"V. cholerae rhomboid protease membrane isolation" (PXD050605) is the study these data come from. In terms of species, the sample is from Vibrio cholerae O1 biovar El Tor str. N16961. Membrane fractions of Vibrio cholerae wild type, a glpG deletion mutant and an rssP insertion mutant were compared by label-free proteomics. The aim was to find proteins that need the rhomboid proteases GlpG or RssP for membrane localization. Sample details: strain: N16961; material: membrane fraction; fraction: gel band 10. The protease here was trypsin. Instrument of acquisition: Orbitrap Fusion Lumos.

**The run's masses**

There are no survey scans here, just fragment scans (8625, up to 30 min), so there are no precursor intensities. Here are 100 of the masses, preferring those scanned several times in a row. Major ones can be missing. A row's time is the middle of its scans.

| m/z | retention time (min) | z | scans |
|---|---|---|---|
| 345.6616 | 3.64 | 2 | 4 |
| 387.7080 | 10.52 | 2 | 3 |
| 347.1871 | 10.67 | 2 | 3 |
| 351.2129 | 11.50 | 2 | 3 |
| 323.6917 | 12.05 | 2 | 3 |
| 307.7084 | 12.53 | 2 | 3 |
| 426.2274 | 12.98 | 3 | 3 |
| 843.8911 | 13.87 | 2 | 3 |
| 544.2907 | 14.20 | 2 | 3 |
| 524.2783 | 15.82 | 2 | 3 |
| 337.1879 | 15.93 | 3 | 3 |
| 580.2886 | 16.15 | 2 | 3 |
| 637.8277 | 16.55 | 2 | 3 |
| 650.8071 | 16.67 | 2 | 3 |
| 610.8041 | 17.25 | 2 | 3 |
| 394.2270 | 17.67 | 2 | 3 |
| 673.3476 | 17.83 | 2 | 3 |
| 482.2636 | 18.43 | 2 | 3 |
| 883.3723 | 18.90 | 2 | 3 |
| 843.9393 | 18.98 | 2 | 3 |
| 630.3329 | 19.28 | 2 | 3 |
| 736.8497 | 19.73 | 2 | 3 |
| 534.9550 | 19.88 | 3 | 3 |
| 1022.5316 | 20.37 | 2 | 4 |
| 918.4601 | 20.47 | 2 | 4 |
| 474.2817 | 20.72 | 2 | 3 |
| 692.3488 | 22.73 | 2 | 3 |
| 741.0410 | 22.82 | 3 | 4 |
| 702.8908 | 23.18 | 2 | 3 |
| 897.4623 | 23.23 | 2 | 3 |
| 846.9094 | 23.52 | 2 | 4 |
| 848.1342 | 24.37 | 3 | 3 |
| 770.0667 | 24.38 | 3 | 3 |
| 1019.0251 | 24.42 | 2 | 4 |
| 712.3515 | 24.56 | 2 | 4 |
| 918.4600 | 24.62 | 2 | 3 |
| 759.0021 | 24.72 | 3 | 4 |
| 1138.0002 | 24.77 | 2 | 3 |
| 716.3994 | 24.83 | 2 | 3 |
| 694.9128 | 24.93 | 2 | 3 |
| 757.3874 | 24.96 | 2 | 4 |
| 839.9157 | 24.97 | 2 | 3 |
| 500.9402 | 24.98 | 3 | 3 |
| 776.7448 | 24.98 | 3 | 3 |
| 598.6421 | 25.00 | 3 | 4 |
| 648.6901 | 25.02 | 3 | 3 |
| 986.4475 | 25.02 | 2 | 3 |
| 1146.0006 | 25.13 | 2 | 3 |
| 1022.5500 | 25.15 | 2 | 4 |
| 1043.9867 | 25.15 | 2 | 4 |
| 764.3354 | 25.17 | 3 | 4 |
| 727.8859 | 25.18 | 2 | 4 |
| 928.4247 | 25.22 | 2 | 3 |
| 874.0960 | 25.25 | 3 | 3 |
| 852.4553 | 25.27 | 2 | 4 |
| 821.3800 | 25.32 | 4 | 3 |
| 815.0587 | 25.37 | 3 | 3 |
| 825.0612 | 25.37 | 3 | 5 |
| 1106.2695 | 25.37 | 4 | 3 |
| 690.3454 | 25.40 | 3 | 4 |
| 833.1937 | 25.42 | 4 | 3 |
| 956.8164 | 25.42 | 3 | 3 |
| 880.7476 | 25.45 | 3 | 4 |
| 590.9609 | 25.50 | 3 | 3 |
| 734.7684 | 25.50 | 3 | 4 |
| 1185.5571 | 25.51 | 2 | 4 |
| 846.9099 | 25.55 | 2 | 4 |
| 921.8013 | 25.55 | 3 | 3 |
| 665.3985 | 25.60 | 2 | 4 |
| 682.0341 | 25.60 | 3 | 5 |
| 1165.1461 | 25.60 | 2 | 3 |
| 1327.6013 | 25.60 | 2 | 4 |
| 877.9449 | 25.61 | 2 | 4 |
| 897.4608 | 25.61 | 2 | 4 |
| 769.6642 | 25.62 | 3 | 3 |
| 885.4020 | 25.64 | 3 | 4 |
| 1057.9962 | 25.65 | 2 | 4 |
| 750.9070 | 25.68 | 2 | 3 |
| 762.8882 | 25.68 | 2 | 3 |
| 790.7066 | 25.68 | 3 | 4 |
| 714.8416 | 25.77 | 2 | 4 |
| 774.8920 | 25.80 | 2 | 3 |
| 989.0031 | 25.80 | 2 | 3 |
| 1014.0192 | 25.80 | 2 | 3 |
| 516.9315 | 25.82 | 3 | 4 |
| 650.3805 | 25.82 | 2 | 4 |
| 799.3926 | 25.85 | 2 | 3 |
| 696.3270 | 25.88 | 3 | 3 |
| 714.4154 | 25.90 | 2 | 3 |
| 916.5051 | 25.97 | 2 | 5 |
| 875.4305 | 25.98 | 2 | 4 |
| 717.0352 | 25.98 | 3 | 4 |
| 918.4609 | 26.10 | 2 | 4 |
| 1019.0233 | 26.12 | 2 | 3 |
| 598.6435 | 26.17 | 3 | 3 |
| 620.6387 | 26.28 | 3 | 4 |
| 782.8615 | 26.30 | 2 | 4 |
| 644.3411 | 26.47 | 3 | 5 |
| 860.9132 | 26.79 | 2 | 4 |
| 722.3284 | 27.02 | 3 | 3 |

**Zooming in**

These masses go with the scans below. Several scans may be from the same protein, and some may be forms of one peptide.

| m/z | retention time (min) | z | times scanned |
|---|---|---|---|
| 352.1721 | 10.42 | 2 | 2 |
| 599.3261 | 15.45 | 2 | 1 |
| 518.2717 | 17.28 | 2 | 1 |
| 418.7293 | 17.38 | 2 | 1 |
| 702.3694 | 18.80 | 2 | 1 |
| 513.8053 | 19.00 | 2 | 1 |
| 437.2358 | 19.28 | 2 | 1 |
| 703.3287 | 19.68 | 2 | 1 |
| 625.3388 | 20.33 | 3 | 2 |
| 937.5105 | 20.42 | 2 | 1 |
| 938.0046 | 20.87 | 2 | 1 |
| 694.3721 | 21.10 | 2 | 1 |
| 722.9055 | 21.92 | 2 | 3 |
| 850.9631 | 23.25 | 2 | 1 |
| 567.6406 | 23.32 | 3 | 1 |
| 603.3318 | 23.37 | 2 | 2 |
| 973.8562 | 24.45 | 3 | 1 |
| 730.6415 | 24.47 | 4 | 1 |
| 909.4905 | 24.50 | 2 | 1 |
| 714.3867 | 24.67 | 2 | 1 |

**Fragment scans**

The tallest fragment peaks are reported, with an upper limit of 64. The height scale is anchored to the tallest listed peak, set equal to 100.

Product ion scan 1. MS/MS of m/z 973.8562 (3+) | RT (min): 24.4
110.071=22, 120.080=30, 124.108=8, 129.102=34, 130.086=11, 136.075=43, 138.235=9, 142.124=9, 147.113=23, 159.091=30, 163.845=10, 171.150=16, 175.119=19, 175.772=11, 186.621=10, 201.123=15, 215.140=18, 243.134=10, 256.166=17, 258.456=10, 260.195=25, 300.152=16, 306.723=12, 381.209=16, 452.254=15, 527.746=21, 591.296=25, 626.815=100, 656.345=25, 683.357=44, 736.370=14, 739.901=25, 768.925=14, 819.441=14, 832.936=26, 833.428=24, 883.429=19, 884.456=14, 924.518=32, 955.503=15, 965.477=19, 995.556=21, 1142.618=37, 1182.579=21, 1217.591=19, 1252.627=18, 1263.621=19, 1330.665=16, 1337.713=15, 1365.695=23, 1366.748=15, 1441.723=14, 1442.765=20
Peptide call: VVWHNRPYEAIIGEIFAGEHDILIK [good, 90%]
From: UspA domain-containing protein (VC_1433, Q9KS28)
Fragment annotation: 110.071 [imm(H)]; 120.080 [imm(F)]; 129.102 [y1-H2O]; 130.086 [y1-NH3]; 136.075 [imm(Y)]; 147.113 [y1]; 159.091 [imm(W)]; 171.150 [a2]; 215.140 [EI-CO internal]; 243.134 [EI internal]; 260.195 [y2]; 591.296 [b9++]; 626.815 [b10++]; 683.357 [b11++]; 739.901 [b12++]; 768.925 [y14-H2O++]; 832.936 [b14++]; 924.518 [y8]; 995.556 [y9]; 1142.618 [y10]; 1217.591 [b21++]; 1252.627 [b10]; 1330.665 [b23++]; 1337.713 [a11]; 1365.695 [b11]; 1366.748 [y12-H2O]

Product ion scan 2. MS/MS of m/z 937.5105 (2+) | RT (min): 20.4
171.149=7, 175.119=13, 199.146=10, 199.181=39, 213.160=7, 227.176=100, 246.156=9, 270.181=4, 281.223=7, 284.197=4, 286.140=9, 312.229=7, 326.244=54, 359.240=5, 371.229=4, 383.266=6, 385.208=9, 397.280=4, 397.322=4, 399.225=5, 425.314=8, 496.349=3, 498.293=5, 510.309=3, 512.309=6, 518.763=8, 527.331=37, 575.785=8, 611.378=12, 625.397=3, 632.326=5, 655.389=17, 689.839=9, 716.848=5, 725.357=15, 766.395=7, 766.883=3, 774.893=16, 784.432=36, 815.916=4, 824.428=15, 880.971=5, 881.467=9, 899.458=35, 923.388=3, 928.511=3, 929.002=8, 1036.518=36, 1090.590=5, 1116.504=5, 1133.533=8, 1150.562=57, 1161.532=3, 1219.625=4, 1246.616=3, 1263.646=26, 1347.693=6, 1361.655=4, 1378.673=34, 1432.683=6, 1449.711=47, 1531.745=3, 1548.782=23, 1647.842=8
Peptide call: ILVVADINHDEQPALAR [firm, 99%]
From: UspA domain-containing protein (VC_1433, Q9KS28)
Fragment annotation: 171.149 [VV-CO internal]; 175.119 [y1]; 199.146 [VV internal]; 199.181 [a2]; 213.160 [LV internal]; 227.176 [b2]; 246.156 [y2]; 270.181 [VVA internal]; 286.140 [VAD internal]; 312.229 [LVV internal]; 326.244 [b3]; 359.240 [y3]; 383.266 [LVVA internal]; 385.208 [VVAD internal]; 399.225 [VADI internal]; 425.314 [b4]; 496.349 [b5]; 510.309 [y5-NH3]; 518.763 [y9++]; 527.331 [y5]; 575.785 [y10++]; 611.378 [b6]; 632.326 [y11++]; 655.389 [y6]; 689.839 [y12++]; 716.848 [y13-NH3++]; 725.357 [y13++]; 774.893 [y14++]; 784.432 [y7]; 815.916 [y15-NH3++]; 824.428 [y15++]; 880.971 [y16++]; 881.467 [y16++ isotope]; 899.458 [y8]; 928.511 [precursor-H2O++]; 929.002 [precursor-NH3++]; 1036.518 [y9]; 1090.590 [b10]; 1133.533 [y10-NH3]; 1150.562 [y10]; 1219.625 [b11]; 1246.616 [y11-NH3]; 1263.646 [y11]; 1347.693 [b12]; 1361.655 [y12-NH3]; 1378.673 [y12]; 1432.683 [y13-NH3]; 1449.711 [y13]; 1531.745 [y14-NH3]; 1548.782 [y14]; 1647.842 [y15]

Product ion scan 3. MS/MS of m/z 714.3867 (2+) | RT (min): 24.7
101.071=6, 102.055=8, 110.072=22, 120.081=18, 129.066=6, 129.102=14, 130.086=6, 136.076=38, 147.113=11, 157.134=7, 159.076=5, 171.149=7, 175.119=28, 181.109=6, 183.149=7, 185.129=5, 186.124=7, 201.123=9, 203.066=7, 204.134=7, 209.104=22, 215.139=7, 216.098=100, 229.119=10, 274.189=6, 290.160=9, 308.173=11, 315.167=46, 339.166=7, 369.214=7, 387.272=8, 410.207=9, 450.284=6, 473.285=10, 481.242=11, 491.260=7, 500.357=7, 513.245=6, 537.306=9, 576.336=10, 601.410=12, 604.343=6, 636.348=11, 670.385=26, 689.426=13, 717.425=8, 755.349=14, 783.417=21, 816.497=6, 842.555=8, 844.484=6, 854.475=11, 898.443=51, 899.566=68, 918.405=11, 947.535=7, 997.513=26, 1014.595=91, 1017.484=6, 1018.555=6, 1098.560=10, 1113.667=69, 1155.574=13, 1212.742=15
Peptide call: [-17.0265]-QLNAAMVILGTTGR [good, 90%]
From: UspA domain-containing protein (VC_1433, Q9KS28)
Fragment annotation: 101.071 [imm(Q)]; 175.119 [y1]; 339.166 [b3]; 410.207 [b4]; 481.242 [b5]; 491.260 [y5]; 604.343 [y6]; 717.425 [y7]; 816.497 [y8]; 947.535 [y9]
Apparently also in the isolation window: TNVVDGQLTIIVR/2 at m/z 714.42, with 216.098 [b2]; 274.189 [y2]; 315.167 [b3]; 387.272 [y3]; 500.357 [y4]; 899.566 [y8]; 1014.595 [y9]; 1113.667 [y10]

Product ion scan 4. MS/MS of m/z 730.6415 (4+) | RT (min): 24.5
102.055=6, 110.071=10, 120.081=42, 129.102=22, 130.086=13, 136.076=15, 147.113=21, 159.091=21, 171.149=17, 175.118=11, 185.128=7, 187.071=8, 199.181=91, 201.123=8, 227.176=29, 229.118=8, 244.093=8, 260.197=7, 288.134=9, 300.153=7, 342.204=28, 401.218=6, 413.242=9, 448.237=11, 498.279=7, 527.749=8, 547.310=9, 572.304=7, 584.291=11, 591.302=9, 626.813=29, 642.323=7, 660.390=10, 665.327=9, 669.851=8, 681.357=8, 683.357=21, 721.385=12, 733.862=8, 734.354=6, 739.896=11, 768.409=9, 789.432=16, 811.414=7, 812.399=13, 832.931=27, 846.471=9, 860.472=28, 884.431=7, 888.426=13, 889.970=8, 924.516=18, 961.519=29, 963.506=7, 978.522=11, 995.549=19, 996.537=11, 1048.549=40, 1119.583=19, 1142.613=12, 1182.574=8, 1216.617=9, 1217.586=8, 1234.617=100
Same neutral mass as scan 1, at another charge and at about the same time. Shared peaks include scan 1's b12++, b14++, b21++, y1, y2, y8, y9 and y10.
Peptide call: VVWHNRPYEAIIGEIFAGEHDILIK [firm, 99%]
From: UspA domain-containing protein (VC_1433, Q9KS28)
Fragment annotation: 102.055 [imm(E)]; 110.071 [imm(H)]; 120.081 [imm(F)]; 129.102 [y1-H2O]; 130.086 [y1-NH3]; 136.076 [imm(Y)]; 147.113 [y1]; 159.091 [imm(W)]; 171.149 [a2]; 185.128 [AI internal]; 187.071 [GE internal]; 201.123 [DI-CO internal]; 229.118 [DI internal]; 260.197 [y2]; 300.153 [IGE internal]; 498.279 [y9++]; 591.302 [b9++]; 626.813 [b10++]; 683.357 [b11++]; 721.385 [y13++]; 739.896 [b12++]; 768.409 [b13++]; 832.931 [b14++]; 924.516 [y8]; 978.522 [y9-NH3]; 995.549 [y9]; 1142.613 [y10]; 1217.586 [b21++]; 1234.617 [b10-H2O]
Apparently also in the isolation window: LIDASTAEIVETAK/2 at m/z 730.89, with 227.176 [b2]; 342.204 [b3]; 413.242 [b4]; 448.237 [y4]; 547.310 [y5]; 660.390 [y6]; 789.432 [y7]; 860.472 [y8]; 961.519 [y9]; 1048.549 [y10]; 1119.583 [y11]

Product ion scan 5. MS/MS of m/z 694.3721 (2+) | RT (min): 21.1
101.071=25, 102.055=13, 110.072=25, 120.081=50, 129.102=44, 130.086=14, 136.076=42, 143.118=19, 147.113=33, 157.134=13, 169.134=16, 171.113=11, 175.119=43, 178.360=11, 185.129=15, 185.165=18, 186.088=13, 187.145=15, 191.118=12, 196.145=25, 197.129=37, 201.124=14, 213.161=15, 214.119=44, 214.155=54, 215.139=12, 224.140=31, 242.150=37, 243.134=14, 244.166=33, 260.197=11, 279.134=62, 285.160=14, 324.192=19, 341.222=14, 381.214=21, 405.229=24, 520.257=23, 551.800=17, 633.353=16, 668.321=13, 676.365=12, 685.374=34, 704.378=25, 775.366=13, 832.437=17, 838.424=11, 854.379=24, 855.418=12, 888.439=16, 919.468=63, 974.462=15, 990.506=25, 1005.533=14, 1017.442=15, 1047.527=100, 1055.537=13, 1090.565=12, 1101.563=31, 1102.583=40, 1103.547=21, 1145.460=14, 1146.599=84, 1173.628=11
Peptide call: QLVGASQAIDMVR [firm, 99%]
From: Methylenetetrahydrofolate reductase (VC_2685, Q9KNP6)
Fragment annotation: 101.071 [a1]; 175.119 [y1]; 214.155 [a2]; 224.140 [b2-H2O]; 242.150 [b2]; 324.192 [b3-NH3]; 341.222 [b3]; 381.214 [b4-NH3]; 405.229 [y3]; 520.257 [y4]; 685.374 [precursor-H2O++]; 704.378 [y6]; 832.437 [y7]; 919.468 [y8]; 990.506 [y9]; 1047.527 [y10]; 1146.599 [y11]

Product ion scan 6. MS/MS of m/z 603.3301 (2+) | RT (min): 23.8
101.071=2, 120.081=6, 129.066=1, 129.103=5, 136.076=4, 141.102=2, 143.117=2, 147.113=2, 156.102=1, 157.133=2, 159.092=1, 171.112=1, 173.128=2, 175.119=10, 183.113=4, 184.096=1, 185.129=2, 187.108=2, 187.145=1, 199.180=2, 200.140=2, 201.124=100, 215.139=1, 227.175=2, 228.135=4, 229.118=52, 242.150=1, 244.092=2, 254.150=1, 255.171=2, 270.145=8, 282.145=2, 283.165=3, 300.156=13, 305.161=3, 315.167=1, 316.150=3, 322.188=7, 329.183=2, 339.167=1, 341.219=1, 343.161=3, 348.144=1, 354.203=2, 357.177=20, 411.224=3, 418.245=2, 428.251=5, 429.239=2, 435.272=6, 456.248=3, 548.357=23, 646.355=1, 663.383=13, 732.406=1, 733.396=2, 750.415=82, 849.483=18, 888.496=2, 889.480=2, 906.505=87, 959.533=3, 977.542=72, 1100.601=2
Peptide call: DLAGVSDLLFR [firm, 99%]
From: 2,3,4,5-tetrahydropyridine-2,6-dicarboxylate N-succinyltransferase (dapD, Q9KPN7)
Fragment annotation: 101.071 [AG-CO internal]; 120.081 [imm(F)]; 129.066 [AG internal]; 157.133 [LA-CO internal]; 175.119 [y1]; 185.129 [LA internal]; 187.108 [VS internal]; 199.180 [LL-CO internal]; 201.124 [a2]; 227.175 [LL internal]; 228.135 [AGV internal]; 229.118 [b2]; 242.150 [LAG internal]; 282.145 [b3-H2O]; 300.156 [b3]; 305.161 [y2-NH3]; 315.167 [AGVS internal]; 316.150 [SDL internal]; 322.188 [y2]; 329.183 [a4]; 339.167 [b4-H2O]; 341.219 [LAGV internal]; 357.177 [b4]; 418.245 [y3-NH3]; 428.251 [a5]; 435.272 [y3]; 456.248 [b5]; 548.357 [y4]; 646.355 [y5-NH3]; 663.383 [y5]; 732.406 [y6-H2O]; 733.396 [y6-NH3]; 750.415 [y6]; 849.483 [y7]; 888.496 [y8-H2O]; 889.480 [y8-NH3]; 906.505 [y8]; 959.533 [y9-H2O]; 977.542 [y9]

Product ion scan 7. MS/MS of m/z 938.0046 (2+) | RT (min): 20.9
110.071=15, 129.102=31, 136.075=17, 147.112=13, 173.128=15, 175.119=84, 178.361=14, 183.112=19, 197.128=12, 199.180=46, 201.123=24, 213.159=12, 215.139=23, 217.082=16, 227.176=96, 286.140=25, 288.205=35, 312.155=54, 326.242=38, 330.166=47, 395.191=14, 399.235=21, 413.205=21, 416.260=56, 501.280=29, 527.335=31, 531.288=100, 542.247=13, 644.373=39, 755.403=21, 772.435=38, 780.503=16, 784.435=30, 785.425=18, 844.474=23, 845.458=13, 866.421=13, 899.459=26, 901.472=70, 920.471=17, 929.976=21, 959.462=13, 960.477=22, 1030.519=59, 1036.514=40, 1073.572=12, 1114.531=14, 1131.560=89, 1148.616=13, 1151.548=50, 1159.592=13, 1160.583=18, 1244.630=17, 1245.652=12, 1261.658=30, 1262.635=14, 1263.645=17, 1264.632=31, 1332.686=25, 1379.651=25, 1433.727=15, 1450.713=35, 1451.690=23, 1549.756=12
Against scan 2, the neutral mass is about 0.99 Da heavier. The peaks in common include that scan's b2, b3, y1, y5, y7, y8 and y9. Shifted by that mass: scan 2's y10 to 1151.548, y11 to 1264.632, y12 to 1379.651, y13 to 1450.713, y14 to 1549.756.
Peptide call: ILVVADIN[+0.9840]HDEQPALAR [firm, 99%]
From: UspA domain-containing protein (VC_1433, Q9KS28)
Fragment annotation: 110.071 [imm(H)]; 175.119 [y1]; 199.180 [a2]; 227.176 [b2]; 286.140 [VAD internal]; 326.242 [b3]; 527.335 [y5]; 784.435 [y7]; 899.459 [y8]; 1036.514 [y9]; 1073.572 [b10-H2O]; 1151.548 [y10]; 1264.632 [y11]; 1379.651 [y12]; 1450.713 [y13]; 1549.756 [y14]

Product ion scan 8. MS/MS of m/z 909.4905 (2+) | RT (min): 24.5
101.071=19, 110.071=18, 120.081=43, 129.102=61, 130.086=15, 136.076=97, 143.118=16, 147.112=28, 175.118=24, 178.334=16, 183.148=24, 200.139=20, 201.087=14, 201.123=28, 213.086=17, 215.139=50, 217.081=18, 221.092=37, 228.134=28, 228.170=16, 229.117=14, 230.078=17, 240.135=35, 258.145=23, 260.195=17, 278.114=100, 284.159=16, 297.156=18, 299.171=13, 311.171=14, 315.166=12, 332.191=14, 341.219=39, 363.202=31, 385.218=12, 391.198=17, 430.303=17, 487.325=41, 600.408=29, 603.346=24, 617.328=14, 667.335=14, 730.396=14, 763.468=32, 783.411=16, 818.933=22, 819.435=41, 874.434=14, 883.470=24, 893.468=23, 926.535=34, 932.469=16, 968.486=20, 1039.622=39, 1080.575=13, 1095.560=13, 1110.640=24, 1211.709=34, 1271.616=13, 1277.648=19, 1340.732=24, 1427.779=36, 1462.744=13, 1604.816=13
Peptide call: YGGLSETALYYIGGIIK [firm, 99%]
From: Glutamine synthetase (glnAv, Q9KNJ2)
Fragment annotation: 129.102 [y1-H2O]; 130.086 [y1-NH3]; 136.076 [imm(Y)]; 147.112 [y1]; 201.123 [LS internal]; 217.081 [SE internal]; 221.092 [b2]; 228.134 [GGL internal]; 240.135 [GLS-H2O internal]; 258.145 [GLS internal]; 260.195 [y2]; 278.114 [b3]; 315.166 [GGLS internal]; 341.219 [IGGI internal]; 363.202 [a4]; 391.198 [b4]; 430.303 [y4]; 487.325 [y5]; 600.408 [y6]; 763.468 [y7]; 819.435 [y16-NH3++]; 874.434 [b9-H2O]; 926.535 [y8]; 1039.622 [y9]; 1211.709 [y11]; 1340.732 [y12]; 1427.779 [y13]

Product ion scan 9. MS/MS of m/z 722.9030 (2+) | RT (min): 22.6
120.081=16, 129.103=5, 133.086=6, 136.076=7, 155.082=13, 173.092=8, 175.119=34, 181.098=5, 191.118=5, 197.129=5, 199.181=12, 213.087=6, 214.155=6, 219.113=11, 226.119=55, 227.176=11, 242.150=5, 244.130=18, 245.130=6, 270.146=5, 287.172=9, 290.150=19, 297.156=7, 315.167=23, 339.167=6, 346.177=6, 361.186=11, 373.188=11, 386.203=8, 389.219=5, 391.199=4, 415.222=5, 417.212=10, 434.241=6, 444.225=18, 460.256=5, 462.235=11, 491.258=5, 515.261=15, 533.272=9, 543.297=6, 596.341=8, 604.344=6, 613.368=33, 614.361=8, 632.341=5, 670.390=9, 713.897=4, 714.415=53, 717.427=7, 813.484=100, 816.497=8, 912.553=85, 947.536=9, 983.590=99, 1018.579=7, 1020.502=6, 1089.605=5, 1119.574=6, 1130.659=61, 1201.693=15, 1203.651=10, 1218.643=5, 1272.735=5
Against scan 3, the neutral mass is about 17.03 Da heavier. Recurring here: that scan's y1, y5, y6, y7, y8 and y9.
Peptide call: QLNAAMVILGTTGR [good, 90%]
From: UspA domain-containing protein (VC_1433, Q9KS28)
Fragment annotation: 175.119 [y1]; 214.155 [a2]; 242.150 [b2]; 339.167 [b3-NH3]; 417.212 [y4-NH3]; 434.241 [y4]; 491.258 [y5]; 604.344 [y6]; 713.897 [precursor-H2O++]; 717.427 [y7]; 816.497 [y8]; 947.536 [y9]; 1018.579 [y10]; 1089.605 [y11]; 1203.651 [y12]

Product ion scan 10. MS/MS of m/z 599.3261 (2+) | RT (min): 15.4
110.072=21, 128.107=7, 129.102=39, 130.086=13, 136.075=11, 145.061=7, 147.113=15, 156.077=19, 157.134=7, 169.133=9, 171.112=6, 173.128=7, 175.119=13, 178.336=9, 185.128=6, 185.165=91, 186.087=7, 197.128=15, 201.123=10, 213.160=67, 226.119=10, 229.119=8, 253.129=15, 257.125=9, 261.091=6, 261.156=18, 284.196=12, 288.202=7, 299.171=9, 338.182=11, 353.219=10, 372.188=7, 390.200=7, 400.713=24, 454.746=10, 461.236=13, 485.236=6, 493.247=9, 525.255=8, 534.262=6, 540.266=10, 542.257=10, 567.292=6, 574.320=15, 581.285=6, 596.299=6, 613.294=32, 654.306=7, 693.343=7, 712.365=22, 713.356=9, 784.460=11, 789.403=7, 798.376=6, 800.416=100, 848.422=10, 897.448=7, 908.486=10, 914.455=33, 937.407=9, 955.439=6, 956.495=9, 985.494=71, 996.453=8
Peptide call: VLANPELAENK [firm, 99%]
From: Macrodomain Ori protein (VC_A1021, Q9KKS9)
Fragment annotation: 129.102 [y1-H2O]; 130.086 [y1-NH3]; 147.113 [y1]; 157.134 [LA-CO internal]; 185.128 [LA internal]; 185.165 [a2]; 186.087 [AN internal]; 213.160 [b2]; 261.156 [y2]; 284.196 [b3]; 299.171 [LAN internal]; 372.188 [y3-H2O]; 390.200 [y3]; 400.713 [y7++]; 461.236 [y4]; 493.247 [y9++]; 540.266 [PELAE internal]; 574.320 [y5]; 654.306 [PELAEN internal]; 800.416 [y7]; 914.455 [y8]; 985.494 [y9]

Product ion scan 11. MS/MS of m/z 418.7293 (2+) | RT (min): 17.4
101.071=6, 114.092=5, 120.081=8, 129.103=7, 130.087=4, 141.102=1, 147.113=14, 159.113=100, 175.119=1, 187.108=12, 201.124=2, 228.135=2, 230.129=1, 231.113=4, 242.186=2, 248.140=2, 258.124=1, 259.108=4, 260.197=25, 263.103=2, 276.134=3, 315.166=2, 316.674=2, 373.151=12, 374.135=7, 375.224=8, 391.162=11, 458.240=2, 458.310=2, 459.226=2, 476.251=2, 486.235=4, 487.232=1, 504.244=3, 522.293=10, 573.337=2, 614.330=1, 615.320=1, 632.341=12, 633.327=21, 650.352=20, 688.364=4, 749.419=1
Peptide call: SVQFDIK [firm, 99%]
From: UspA domain-containing protein (VC_1433, Q9KS28)
Fragment annotation: 101.071 [imm(Q)]; 120.081 [imm(F)]; 129.103 [y1-H2O]; 130.087 [y1-NH3]; 147.113 [y1]; 159.113 [a2]; 187.108 [b2]; 228.135 [VQ internal]; 242.186 [y2-H2O]; 248.140 [QF-CO internal]; 260.197 [y2]; 263.103 [FD internal]; 276.134 [QF internal]; 315.166 [b3]; 316.674 [y5-H2O++]; 375.224 [y3]; 391.162 [QFD internal]; 504.244 [QFDI internal]; 522.293 [y4]; 632.341 [y5-H2O]; 633.327 [y5-NH3]; 650.352 [y5]; 749.419 [y6]

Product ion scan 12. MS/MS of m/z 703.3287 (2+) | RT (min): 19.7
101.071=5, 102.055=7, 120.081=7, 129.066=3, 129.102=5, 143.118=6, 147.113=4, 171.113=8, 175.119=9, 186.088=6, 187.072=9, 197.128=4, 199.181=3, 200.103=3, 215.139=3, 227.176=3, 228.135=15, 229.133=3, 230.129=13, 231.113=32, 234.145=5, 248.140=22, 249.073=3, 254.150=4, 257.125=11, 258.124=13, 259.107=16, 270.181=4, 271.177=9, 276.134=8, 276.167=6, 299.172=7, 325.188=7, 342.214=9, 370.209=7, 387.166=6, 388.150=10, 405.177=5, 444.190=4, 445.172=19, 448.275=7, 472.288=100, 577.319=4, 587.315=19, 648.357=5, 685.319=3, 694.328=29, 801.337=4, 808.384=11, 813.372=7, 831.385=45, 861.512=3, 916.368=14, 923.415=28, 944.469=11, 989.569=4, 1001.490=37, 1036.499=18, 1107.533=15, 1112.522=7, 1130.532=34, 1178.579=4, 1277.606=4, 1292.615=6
Peptide call: QFEGLEDDPVTR [good, 90%]
From: Methylenetetrahydrofolate reductase (VC_2685, Q9KNP6)
Fragment annotation: 101.071 [a1]; 102.055 [imm(E)]; 120.081 [imm(F)]; 143.118 [GL-CO internal]; 171.113 [GL internal]; 175.119 [y1]; 187.072 [EG internal]; 197.128 [PV internal]; 248.140 [a2]; 258.124 [b2-H2O]; 259.107 [b2-NH3]; 276.134 [b2]; 276.167 [y2]; 387.166 [b3-H2O]; 388.150 [b3-NH3]; 405.177 [b3]; 444.190 [b4-H2O]; 445.172 [b4-NH3]; 472.288 [y4]; 587.315 [y5]; 685.319 [y6-NH3]; 694.328 [precursor-H2O++]; 801.337 [b7-H2O]; 813.372 [y7-H2O]; 831.385 [y7]; 916.368 [b8-H2O]; 944.469 [y8]; 1001.490 [y9]; 1112.522 [y10-H2O]; 1130.532 [y10]; 1277.606 [y11]

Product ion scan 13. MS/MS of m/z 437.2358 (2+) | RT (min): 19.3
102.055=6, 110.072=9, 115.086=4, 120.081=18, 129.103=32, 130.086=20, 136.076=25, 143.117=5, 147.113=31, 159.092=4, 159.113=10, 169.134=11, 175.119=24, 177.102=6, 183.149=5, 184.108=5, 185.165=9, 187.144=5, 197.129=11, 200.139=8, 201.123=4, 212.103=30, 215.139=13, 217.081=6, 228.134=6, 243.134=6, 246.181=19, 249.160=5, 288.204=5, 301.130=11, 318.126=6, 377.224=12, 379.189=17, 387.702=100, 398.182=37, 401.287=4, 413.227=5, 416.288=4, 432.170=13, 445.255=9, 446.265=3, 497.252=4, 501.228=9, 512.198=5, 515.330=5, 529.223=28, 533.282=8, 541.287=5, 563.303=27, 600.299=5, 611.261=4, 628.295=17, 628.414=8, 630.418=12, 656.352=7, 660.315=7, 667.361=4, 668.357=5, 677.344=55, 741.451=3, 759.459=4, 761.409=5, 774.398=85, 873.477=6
Peptide call: VPNWMVK [firm, 99%]
From: Methylenetetrahydrofolate reductase (VC_2685, Q9KNP6)
Fragment annotation: 129.103 [y1-H2O]; 130.086 [y1-NH3]; 147.113 [y1]; 159.092 [imm(W)]; 169.134 [a2]; 184.108 [PN-CO internal]; 197.129 [b2]; 212.103 [PN internal]; 246.181 [y2]; 301.130 [NW internal]; 318.126 [WM internal]; 377.224 [y3]; 379.189 [y6-NH3++]; 387.702 [y6++]; 398.182 [PNW internal]; 432.170 [NWM internal]; 497.252 [b4]; 529.223 [PNWM internal]; 563.303 [y4]; 600.299 [a5]; 611.261 [b5-NH3]; 628.295 [b5]; 660.315 [y5-NH3]; 677.344 [y5]; 774.398 [y6]

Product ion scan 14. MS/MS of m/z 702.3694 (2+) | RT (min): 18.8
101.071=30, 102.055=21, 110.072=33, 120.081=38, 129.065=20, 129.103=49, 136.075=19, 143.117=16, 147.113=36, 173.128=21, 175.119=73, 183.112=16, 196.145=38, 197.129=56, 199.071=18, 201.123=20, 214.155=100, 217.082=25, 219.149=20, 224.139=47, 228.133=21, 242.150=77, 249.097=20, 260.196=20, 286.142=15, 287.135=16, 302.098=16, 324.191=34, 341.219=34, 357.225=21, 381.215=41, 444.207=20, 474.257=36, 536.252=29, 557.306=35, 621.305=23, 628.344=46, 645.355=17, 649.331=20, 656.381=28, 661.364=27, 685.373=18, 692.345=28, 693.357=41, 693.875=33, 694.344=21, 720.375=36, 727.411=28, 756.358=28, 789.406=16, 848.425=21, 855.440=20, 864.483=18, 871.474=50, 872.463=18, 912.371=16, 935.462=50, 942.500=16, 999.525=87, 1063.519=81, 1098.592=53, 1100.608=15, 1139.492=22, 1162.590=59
Against scan 5, this peptide measures about 15.99 Da heavier. Recurring here: scan 5's b2, b3 and y1. Shifted by that mass: that scan's y4 to 536.252, y6 to 720.375, y7 to 848.425, y8 to 935.462, y10 to 1063.519.
Peptide call: QLVGASQAIDM[+15.9949]VR [firm, 99%]
From: Methylenetetrahydrofolate reductase (VC_2685, Q9KNP6)
Fragment annotation: 101.071 [a1]; 175.119 [y1]; 214.155 [a2]; 224.139 [b2-H2O]; 228.133 [VGA internal]; 242.150 [b2]; 287.135 [ASQ internal]; 324.191 [b3-NH3]; 341.219 [b3]; 357.225 [y3-CH4SO]; 381.215 [b4-NH3]; 536.252 [y4]; 649.331 [y5]; 720.375 [y6]; 848.425 [y7]; 935.462 [y8]; 942.500 [y9-CH4SO]; 999.525 [y10-CH4SO]; 1063.519 [y10]; 1098.592 [y11-CH4SO]; 1162.590 [y11]

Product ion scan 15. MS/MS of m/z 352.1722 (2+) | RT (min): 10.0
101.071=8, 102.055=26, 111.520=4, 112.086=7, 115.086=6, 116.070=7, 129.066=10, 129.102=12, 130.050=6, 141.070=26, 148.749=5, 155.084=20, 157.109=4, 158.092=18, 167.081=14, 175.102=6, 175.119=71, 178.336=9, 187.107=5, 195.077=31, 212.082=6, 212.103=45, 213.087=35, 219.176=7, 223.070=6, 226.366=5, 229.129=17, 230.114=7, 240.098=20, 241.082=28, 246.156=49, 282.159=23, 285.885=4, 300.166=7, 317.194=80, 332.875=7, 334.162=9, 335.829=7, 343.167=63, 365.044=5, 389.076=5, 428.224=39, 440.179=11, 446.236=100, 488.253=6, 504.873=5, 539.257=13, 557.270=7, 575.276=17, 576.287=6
Peptide call: unknown

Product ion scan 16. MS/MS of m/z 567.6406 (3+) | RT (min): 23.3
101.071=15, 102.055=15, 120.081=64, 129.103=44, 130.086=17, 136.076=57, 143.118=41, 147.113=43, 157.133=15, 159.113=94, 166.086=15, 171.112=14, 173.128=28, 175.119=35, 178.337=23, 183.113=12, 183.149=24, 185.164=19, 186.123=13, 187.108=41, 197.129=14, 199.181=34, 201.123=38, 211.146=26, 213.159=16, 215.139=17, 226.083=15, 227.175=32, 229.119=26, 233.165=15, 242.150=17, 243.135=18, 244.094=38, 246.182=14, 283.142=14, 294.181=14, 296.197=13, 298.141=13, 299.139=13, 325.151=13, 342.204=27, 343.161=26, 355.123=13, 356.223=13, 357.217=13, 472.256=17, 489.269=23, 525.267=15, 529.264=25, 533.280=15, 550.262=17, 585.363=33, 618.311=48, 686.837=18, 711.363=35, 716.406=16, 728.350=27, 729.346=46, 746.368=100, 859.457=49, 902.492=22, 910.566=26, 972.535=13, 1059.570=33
Peptide call: SVENVLSLIQENEVK [firm, 99%]
From: Glutamine synthetase (glnAv, Q9KNJ2)
Fragment annotation: 101.071 [imm(Q)]; 102.055 [imm(E)]; 129.103 [y1-H2O]; 130.086 [y1-NH3]; 147.113 [y1]; 159.113 [a2]; 187.108 [b2]; 246.182 [y2]; 298.141 [b3-H2O]; 325.151 [VEN-H2O internal]; 343.161 [VEN internal]; 357.217 [y3-H2O]; 489.269 [y4]; 529.264 [b5]; 618.311 [y5]; 711.363 [b7-H2O]; 729.346 [y6-NH3]; 746.368 [y6]; 859.457 [y7]; 972.535 [y8]; 1059.570 [y9]

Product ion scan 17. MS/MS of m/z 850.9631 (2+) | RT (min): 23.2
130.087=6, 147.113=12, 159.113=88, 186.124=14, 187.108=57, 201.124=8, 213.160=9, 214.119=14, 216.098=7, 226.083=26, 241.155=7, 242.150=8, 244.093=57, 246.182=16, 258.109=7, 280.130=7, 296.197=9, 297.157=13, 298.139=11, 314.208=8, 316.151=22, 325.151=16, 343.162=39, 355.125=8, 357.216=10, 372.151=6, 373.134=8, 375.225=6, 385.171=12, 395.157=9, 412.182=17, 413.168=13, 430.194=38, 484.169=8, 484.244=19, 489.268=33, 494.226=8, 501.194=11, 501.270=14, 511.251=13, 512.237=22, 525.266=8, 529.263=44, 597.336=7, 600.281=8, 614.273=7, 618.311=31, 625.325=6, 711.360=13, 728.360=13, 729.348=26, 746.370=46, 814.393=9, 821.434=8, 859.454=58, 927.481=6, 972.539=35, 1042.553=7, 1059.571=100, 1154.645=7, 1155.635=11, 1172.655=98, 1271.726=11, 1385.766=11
The same neutral mass as scan 16, in a different charge state and at about the same time. The peaks in common include that scan's y1, y2, y4, y5, y6, y7, y8 and y9.
Peptide call: SVENVLSLIQENEVK [good, 90%]
From: Glutamine synthetase (glnAv, Q9KNJ2)
Fragment annotation: 130.087 [y1-NH3]; 147.113 [y1]; 159.113 [a2]; 186.124 [NV-CO internal]; 187.108 [b2]; 201.124 [LS internal]; 213.160 [VL internal]; 214.119 [NV internal]; 216.098 [EN-CO internal]; 226.083 [EN-H2O internal]; 242.150 [IQ internal]; 244.093 [EN internal]; 246.182 [y2]; 258.109 [QE internal]; 296.197 [LSL-H2O internal]; 298.139 [b3-H2O]; 314.208 [LSL internal]; 316.151 [b3]; 325.151 [VEN-H2O internal]; 343.162 [VEN internal]; 355.125 [ENE-H2O internal]; 357.216 [y3-H2O]; 372.151 [QEN internal]; 373.134 [ENE internal]; 375.225 [y3]; 412.182 [b4-H2O]; 413.168 [b4-NH3]; 430.194 [b4]; 489.268 [y4]; 501.194 [QENE internal]; 501.270 [a5]; 511.251 [b5-H2O]; 512.237 [b5-NH3]; 529.263 [b5]; 618.311 [y5]; 625.325 [b6-NH3]; 728.360 [y6-H2O]; 729.348 [y6-NH3]; 746.370 [y6]; 859.454 [y7]; 972.539 [y8]; 1042.553 [y9-NH3]; 1059.571 [y9]; 1154.645 [y10-H2O]; 1155.635 [y10-NH3]; 1172.655 [y10]; 1271.726 [y11]; 1385.766 [y12]

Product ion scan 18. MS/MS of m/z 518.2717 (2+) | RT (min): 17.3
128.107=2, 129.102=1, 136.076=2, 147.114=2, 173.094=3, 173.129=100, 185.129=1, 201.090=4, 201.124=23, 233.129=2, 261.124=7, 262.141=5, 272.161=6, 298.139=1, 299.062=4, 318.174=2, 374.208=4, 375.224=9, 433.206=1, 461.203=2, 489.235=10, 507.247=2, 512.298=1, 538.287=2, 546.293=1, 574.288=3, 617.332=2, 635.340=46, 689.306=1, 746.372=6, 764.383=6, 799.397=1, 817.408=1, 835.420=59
Peptide call: SIAEPYLDK [firm, 99%]
From: UspA domain-containing protein (VC_1433, Q9KS28)
Fragment annotation: 129.102 [y1-H2O]; 136.076 [imm(Y)]; 147.114 [y1]; 173.129 [a2]; 185.129 [IA internal]; 201.124 [b2]; 233.129 [PY-CO internal]; 261.124 [PY internal]; 262.141 [y2]; 272.161 [b3]; 298.139 [AEP internal]; 318.174 [y5++]; 374.208 [PYL internal]; 375.224 [y3]; 461.203 [AEPY internal]; 489.235 [PYLD internal]; 538.287 [y4]; 617.332 [y5-H2O]; 635.340 [y5]; 746.372 [y6-H2O]; 764.383 [y6]; 817.408 [y7-H2O]; 835.420 [y7]

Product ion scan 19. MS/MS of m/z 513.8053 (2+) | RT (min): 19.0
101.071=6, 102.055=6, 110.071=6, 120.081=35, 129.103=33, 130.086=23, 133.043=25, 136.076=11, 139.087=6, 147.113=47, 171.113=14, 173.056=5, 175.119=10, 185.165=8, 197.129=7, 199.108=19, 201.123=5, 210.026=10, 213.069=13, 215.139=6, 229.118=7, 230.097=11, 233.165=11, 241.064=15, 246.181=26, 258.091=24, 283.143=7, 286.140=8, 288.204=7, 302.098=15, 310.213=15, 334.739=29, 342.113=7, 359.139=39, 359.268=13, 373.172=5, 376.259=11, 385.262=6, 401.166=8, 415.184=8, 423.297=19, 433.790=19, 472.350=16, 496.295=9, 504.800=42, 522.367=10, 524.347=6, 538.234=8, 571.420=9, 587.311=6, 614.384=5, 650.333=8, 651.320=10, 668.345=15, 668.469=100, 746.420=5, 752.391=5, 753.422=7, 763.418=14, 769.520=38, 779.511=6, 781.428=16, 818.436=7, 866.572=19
Peptide call: C[+57.0215]PTPVLLVK [firm, 99%]
From: UspA domain-containing protein (VC_1433, Q9KS28)
Fragment annotation: 129.103 [y1-H2O]; 130.086 [y1-NH3]; 133.043 [a1]; 147.113 [y1]; 171.113 [PT-CO internal]; 197.129 [PV internal]; 199.108 [PT internal]; 230.097 [a2]; 246.181 [y2]; 258.091 [b2]; 310.213 [PVL internal]; 334.739 [y6++]; 359.139 [b3]; 359.268 [y3]; 376.259 [y7-H2O++]; 385.262 [y7++]; 423.297 [PVLL internal]; 433.790 [y8++]; 472.350 [y4]; 504.800 [precursor-H2O++]; 522.367 [PVLLV internal]; 571.420 [y5]; 650.333 [b6-H2O]; 668.345 [b6]; 668.469 [y6]; 763.418 [b7-H2O]; 769.520 [y7]; 781.428 [b7]; 866.572 [y8]

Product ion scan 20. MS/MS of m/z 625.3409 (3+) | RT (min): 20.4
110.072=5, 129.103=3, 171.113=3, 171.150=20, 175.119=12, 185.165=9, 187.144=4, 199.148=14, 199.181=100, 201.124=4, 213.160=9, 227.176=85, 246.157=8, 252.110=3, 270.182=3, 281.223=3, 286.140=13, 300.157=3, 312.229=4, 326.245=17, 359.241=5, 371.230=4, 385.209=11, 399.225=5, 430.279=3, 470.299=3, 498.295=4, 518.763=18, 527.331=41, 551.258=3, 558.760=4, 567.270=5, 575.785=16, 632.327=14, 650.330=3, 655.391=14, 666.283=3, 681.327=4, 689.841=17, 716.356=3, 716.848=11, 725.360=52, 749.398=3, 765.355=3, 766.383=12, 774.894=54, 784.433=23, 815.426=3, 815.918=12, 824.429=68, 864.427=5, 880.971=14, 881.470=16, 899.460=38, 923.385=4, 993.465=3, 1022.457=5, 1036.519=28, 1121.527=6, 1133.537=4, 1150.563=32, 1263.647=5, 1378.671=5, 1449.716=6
Same neutral mass as scan 2, in a different charge state and at about the same time. Recurring here: scan 2's y11++, y12, y12++, y13, y13++, y14++, y15++ and y16++.
Peptide call: ILVVADINHDEQPALAR [firm, 99%]
From: UspA domain-containing protein (VC_1433, Q9KS28)
Fragment annotation: 110.072 [imm(H)]; 171.113 [VA internal]; 175.119 [y1]; 185.165 [LV-CO internal]; 199.181 [a2]; 213.160 [LV internal]; 227.176 [b2]; 246.157 [y2]; 252.110 [NH internal]; 270.182 [VVA internal]; 286.140 [VAD internal]; 300.157 [ADI internal]; 312.229 [LVV internal]; 326.245 [b3]; 359.241 [y3]; 385.209 [VVAD internal]; 399.225 [VADI internal]; 430.279 [y4]; 518.763 [y9++]; 527.331 [y5]; 567.270 [y10-NH3++]; 575.785 [y10++]; 632.327 [y11++]; 655.391 [y6]; 681.327 [y12-NH3++]; 689.841 [y12++]; 716.356 [y13-H2O++]; 716.848 [y13-NH3++]; 725.360 [y13++]; 749.398 [b14-H2O++]; 766.383 [y14-NH3++]; 774.894 [y14++]; 784.433 [y7]; 815.426 [y15-H2O++]; 815.918 [y15-NH3++]; 824.429 [y15++]; 880.971 [y16++]; 881.470 [y16++ isotope]; 899.460 [y8]; 1036.519 [y9]; 1133.537 [y10-NH3]; 1150.563 [y10]; 1263.647 [y11]; 1378.671 [y12]; 1449.716 [y13]

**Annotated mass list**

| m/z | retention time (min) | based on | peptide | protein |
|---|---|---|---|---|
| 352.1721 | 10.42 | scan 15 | not assigned | - |
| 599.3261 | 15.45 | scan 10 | VLANPELAENK | Macrodomain Ori protein (Q9KKS9) |
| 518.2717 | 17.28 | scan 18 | SIAEPYLDK | UspA domain-containing protein (Q9KS28) |
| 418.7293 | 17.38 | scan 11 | SVQFDIK | UspA domain-containing protein (Q9KS28) |
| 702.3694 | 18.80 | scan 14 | QLVGASQAIDM[+15.9949]VR | Methylenetetrahydrofolate reductase (Q9KNP6) |
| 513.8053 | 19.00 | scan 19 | C[+57.0215]PTPVLLVK | UspA domain-containing protein (Q9KS28) |
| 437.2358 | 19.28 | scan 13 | VPNWMVK | Methylenetetrahydrofolate reductase (Q9KNP6) |
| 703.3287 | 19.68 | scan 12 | QFEGLEDDPVTR | Methylenetetrahydrofolate reductase (Q9KNP6) |
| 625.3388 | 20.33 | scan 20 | ILVVADINHDEQPALAR | UspA domain-containing protein (Q9KS28) |
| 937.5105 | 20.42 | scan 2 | ILVVADINHDEQPALAR | UspA domain-containing protein (Q9KS28) |
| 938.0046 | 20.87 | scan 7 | ILVVADIN[+0.9840]HDEQPALAR | UspA domain-containing protein (Q9KS28) |
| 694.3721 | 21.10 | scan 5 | QLVGASQAIDMVR | Methylenetetrahydrofolate reductase (Q9KNP6) |
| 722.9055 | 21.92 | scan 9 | QLNAAMVILGTTGR | UspA domain-containing protein (Q9KS28) |
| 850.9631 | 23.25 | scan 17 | SVENVLSLIQENEVK | glnAv |
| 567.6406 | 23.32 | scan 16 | SVENVLSLIQENEVK | glnAv |
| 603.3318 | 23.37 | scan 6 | DLAGVSDLLFR | dapD |
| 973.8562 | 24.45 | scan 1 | VVWHNRPYEAIIGEIFAGEHDILIK | UspA domain-containing protein (Q9KS28) |
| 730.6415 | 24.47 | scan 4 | VVWHNRPYEAIIGEIFAGEHDILIK | UspA domain-containing protein (Q9KS28) |
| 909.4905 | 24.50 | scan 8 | YGGLSETALYYIGGIIK | glnAv |
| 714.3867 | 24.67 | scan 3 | [-17.0265]-QLNAAMVILGTTGR | UspA domain-containing protein (Q9KS28) |

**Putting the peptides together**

- Scans 1, 2, 3, 4, 7, 9, 11, 18, 19 and 20: 6 peptides of UspA domain-containing protein (VC_1433, Q9KS28). These scans cover residues 7-23, 76-116, 140-148 and 261-274 of its 315 residues.
- Scans 5, 12, 13 and 14: 3 peptides of Methylenetetrahydrofolate reductase (VC_2685, Q9KNP6). These scans cover residues 239-270 of its 304 residues.
- Scans 8, 16 and 17: 2 peptides of Glutamine synthetase (glnAv, Q9KNJ2). These scans cover residues 2-16 and 288-304 of its 469 residues.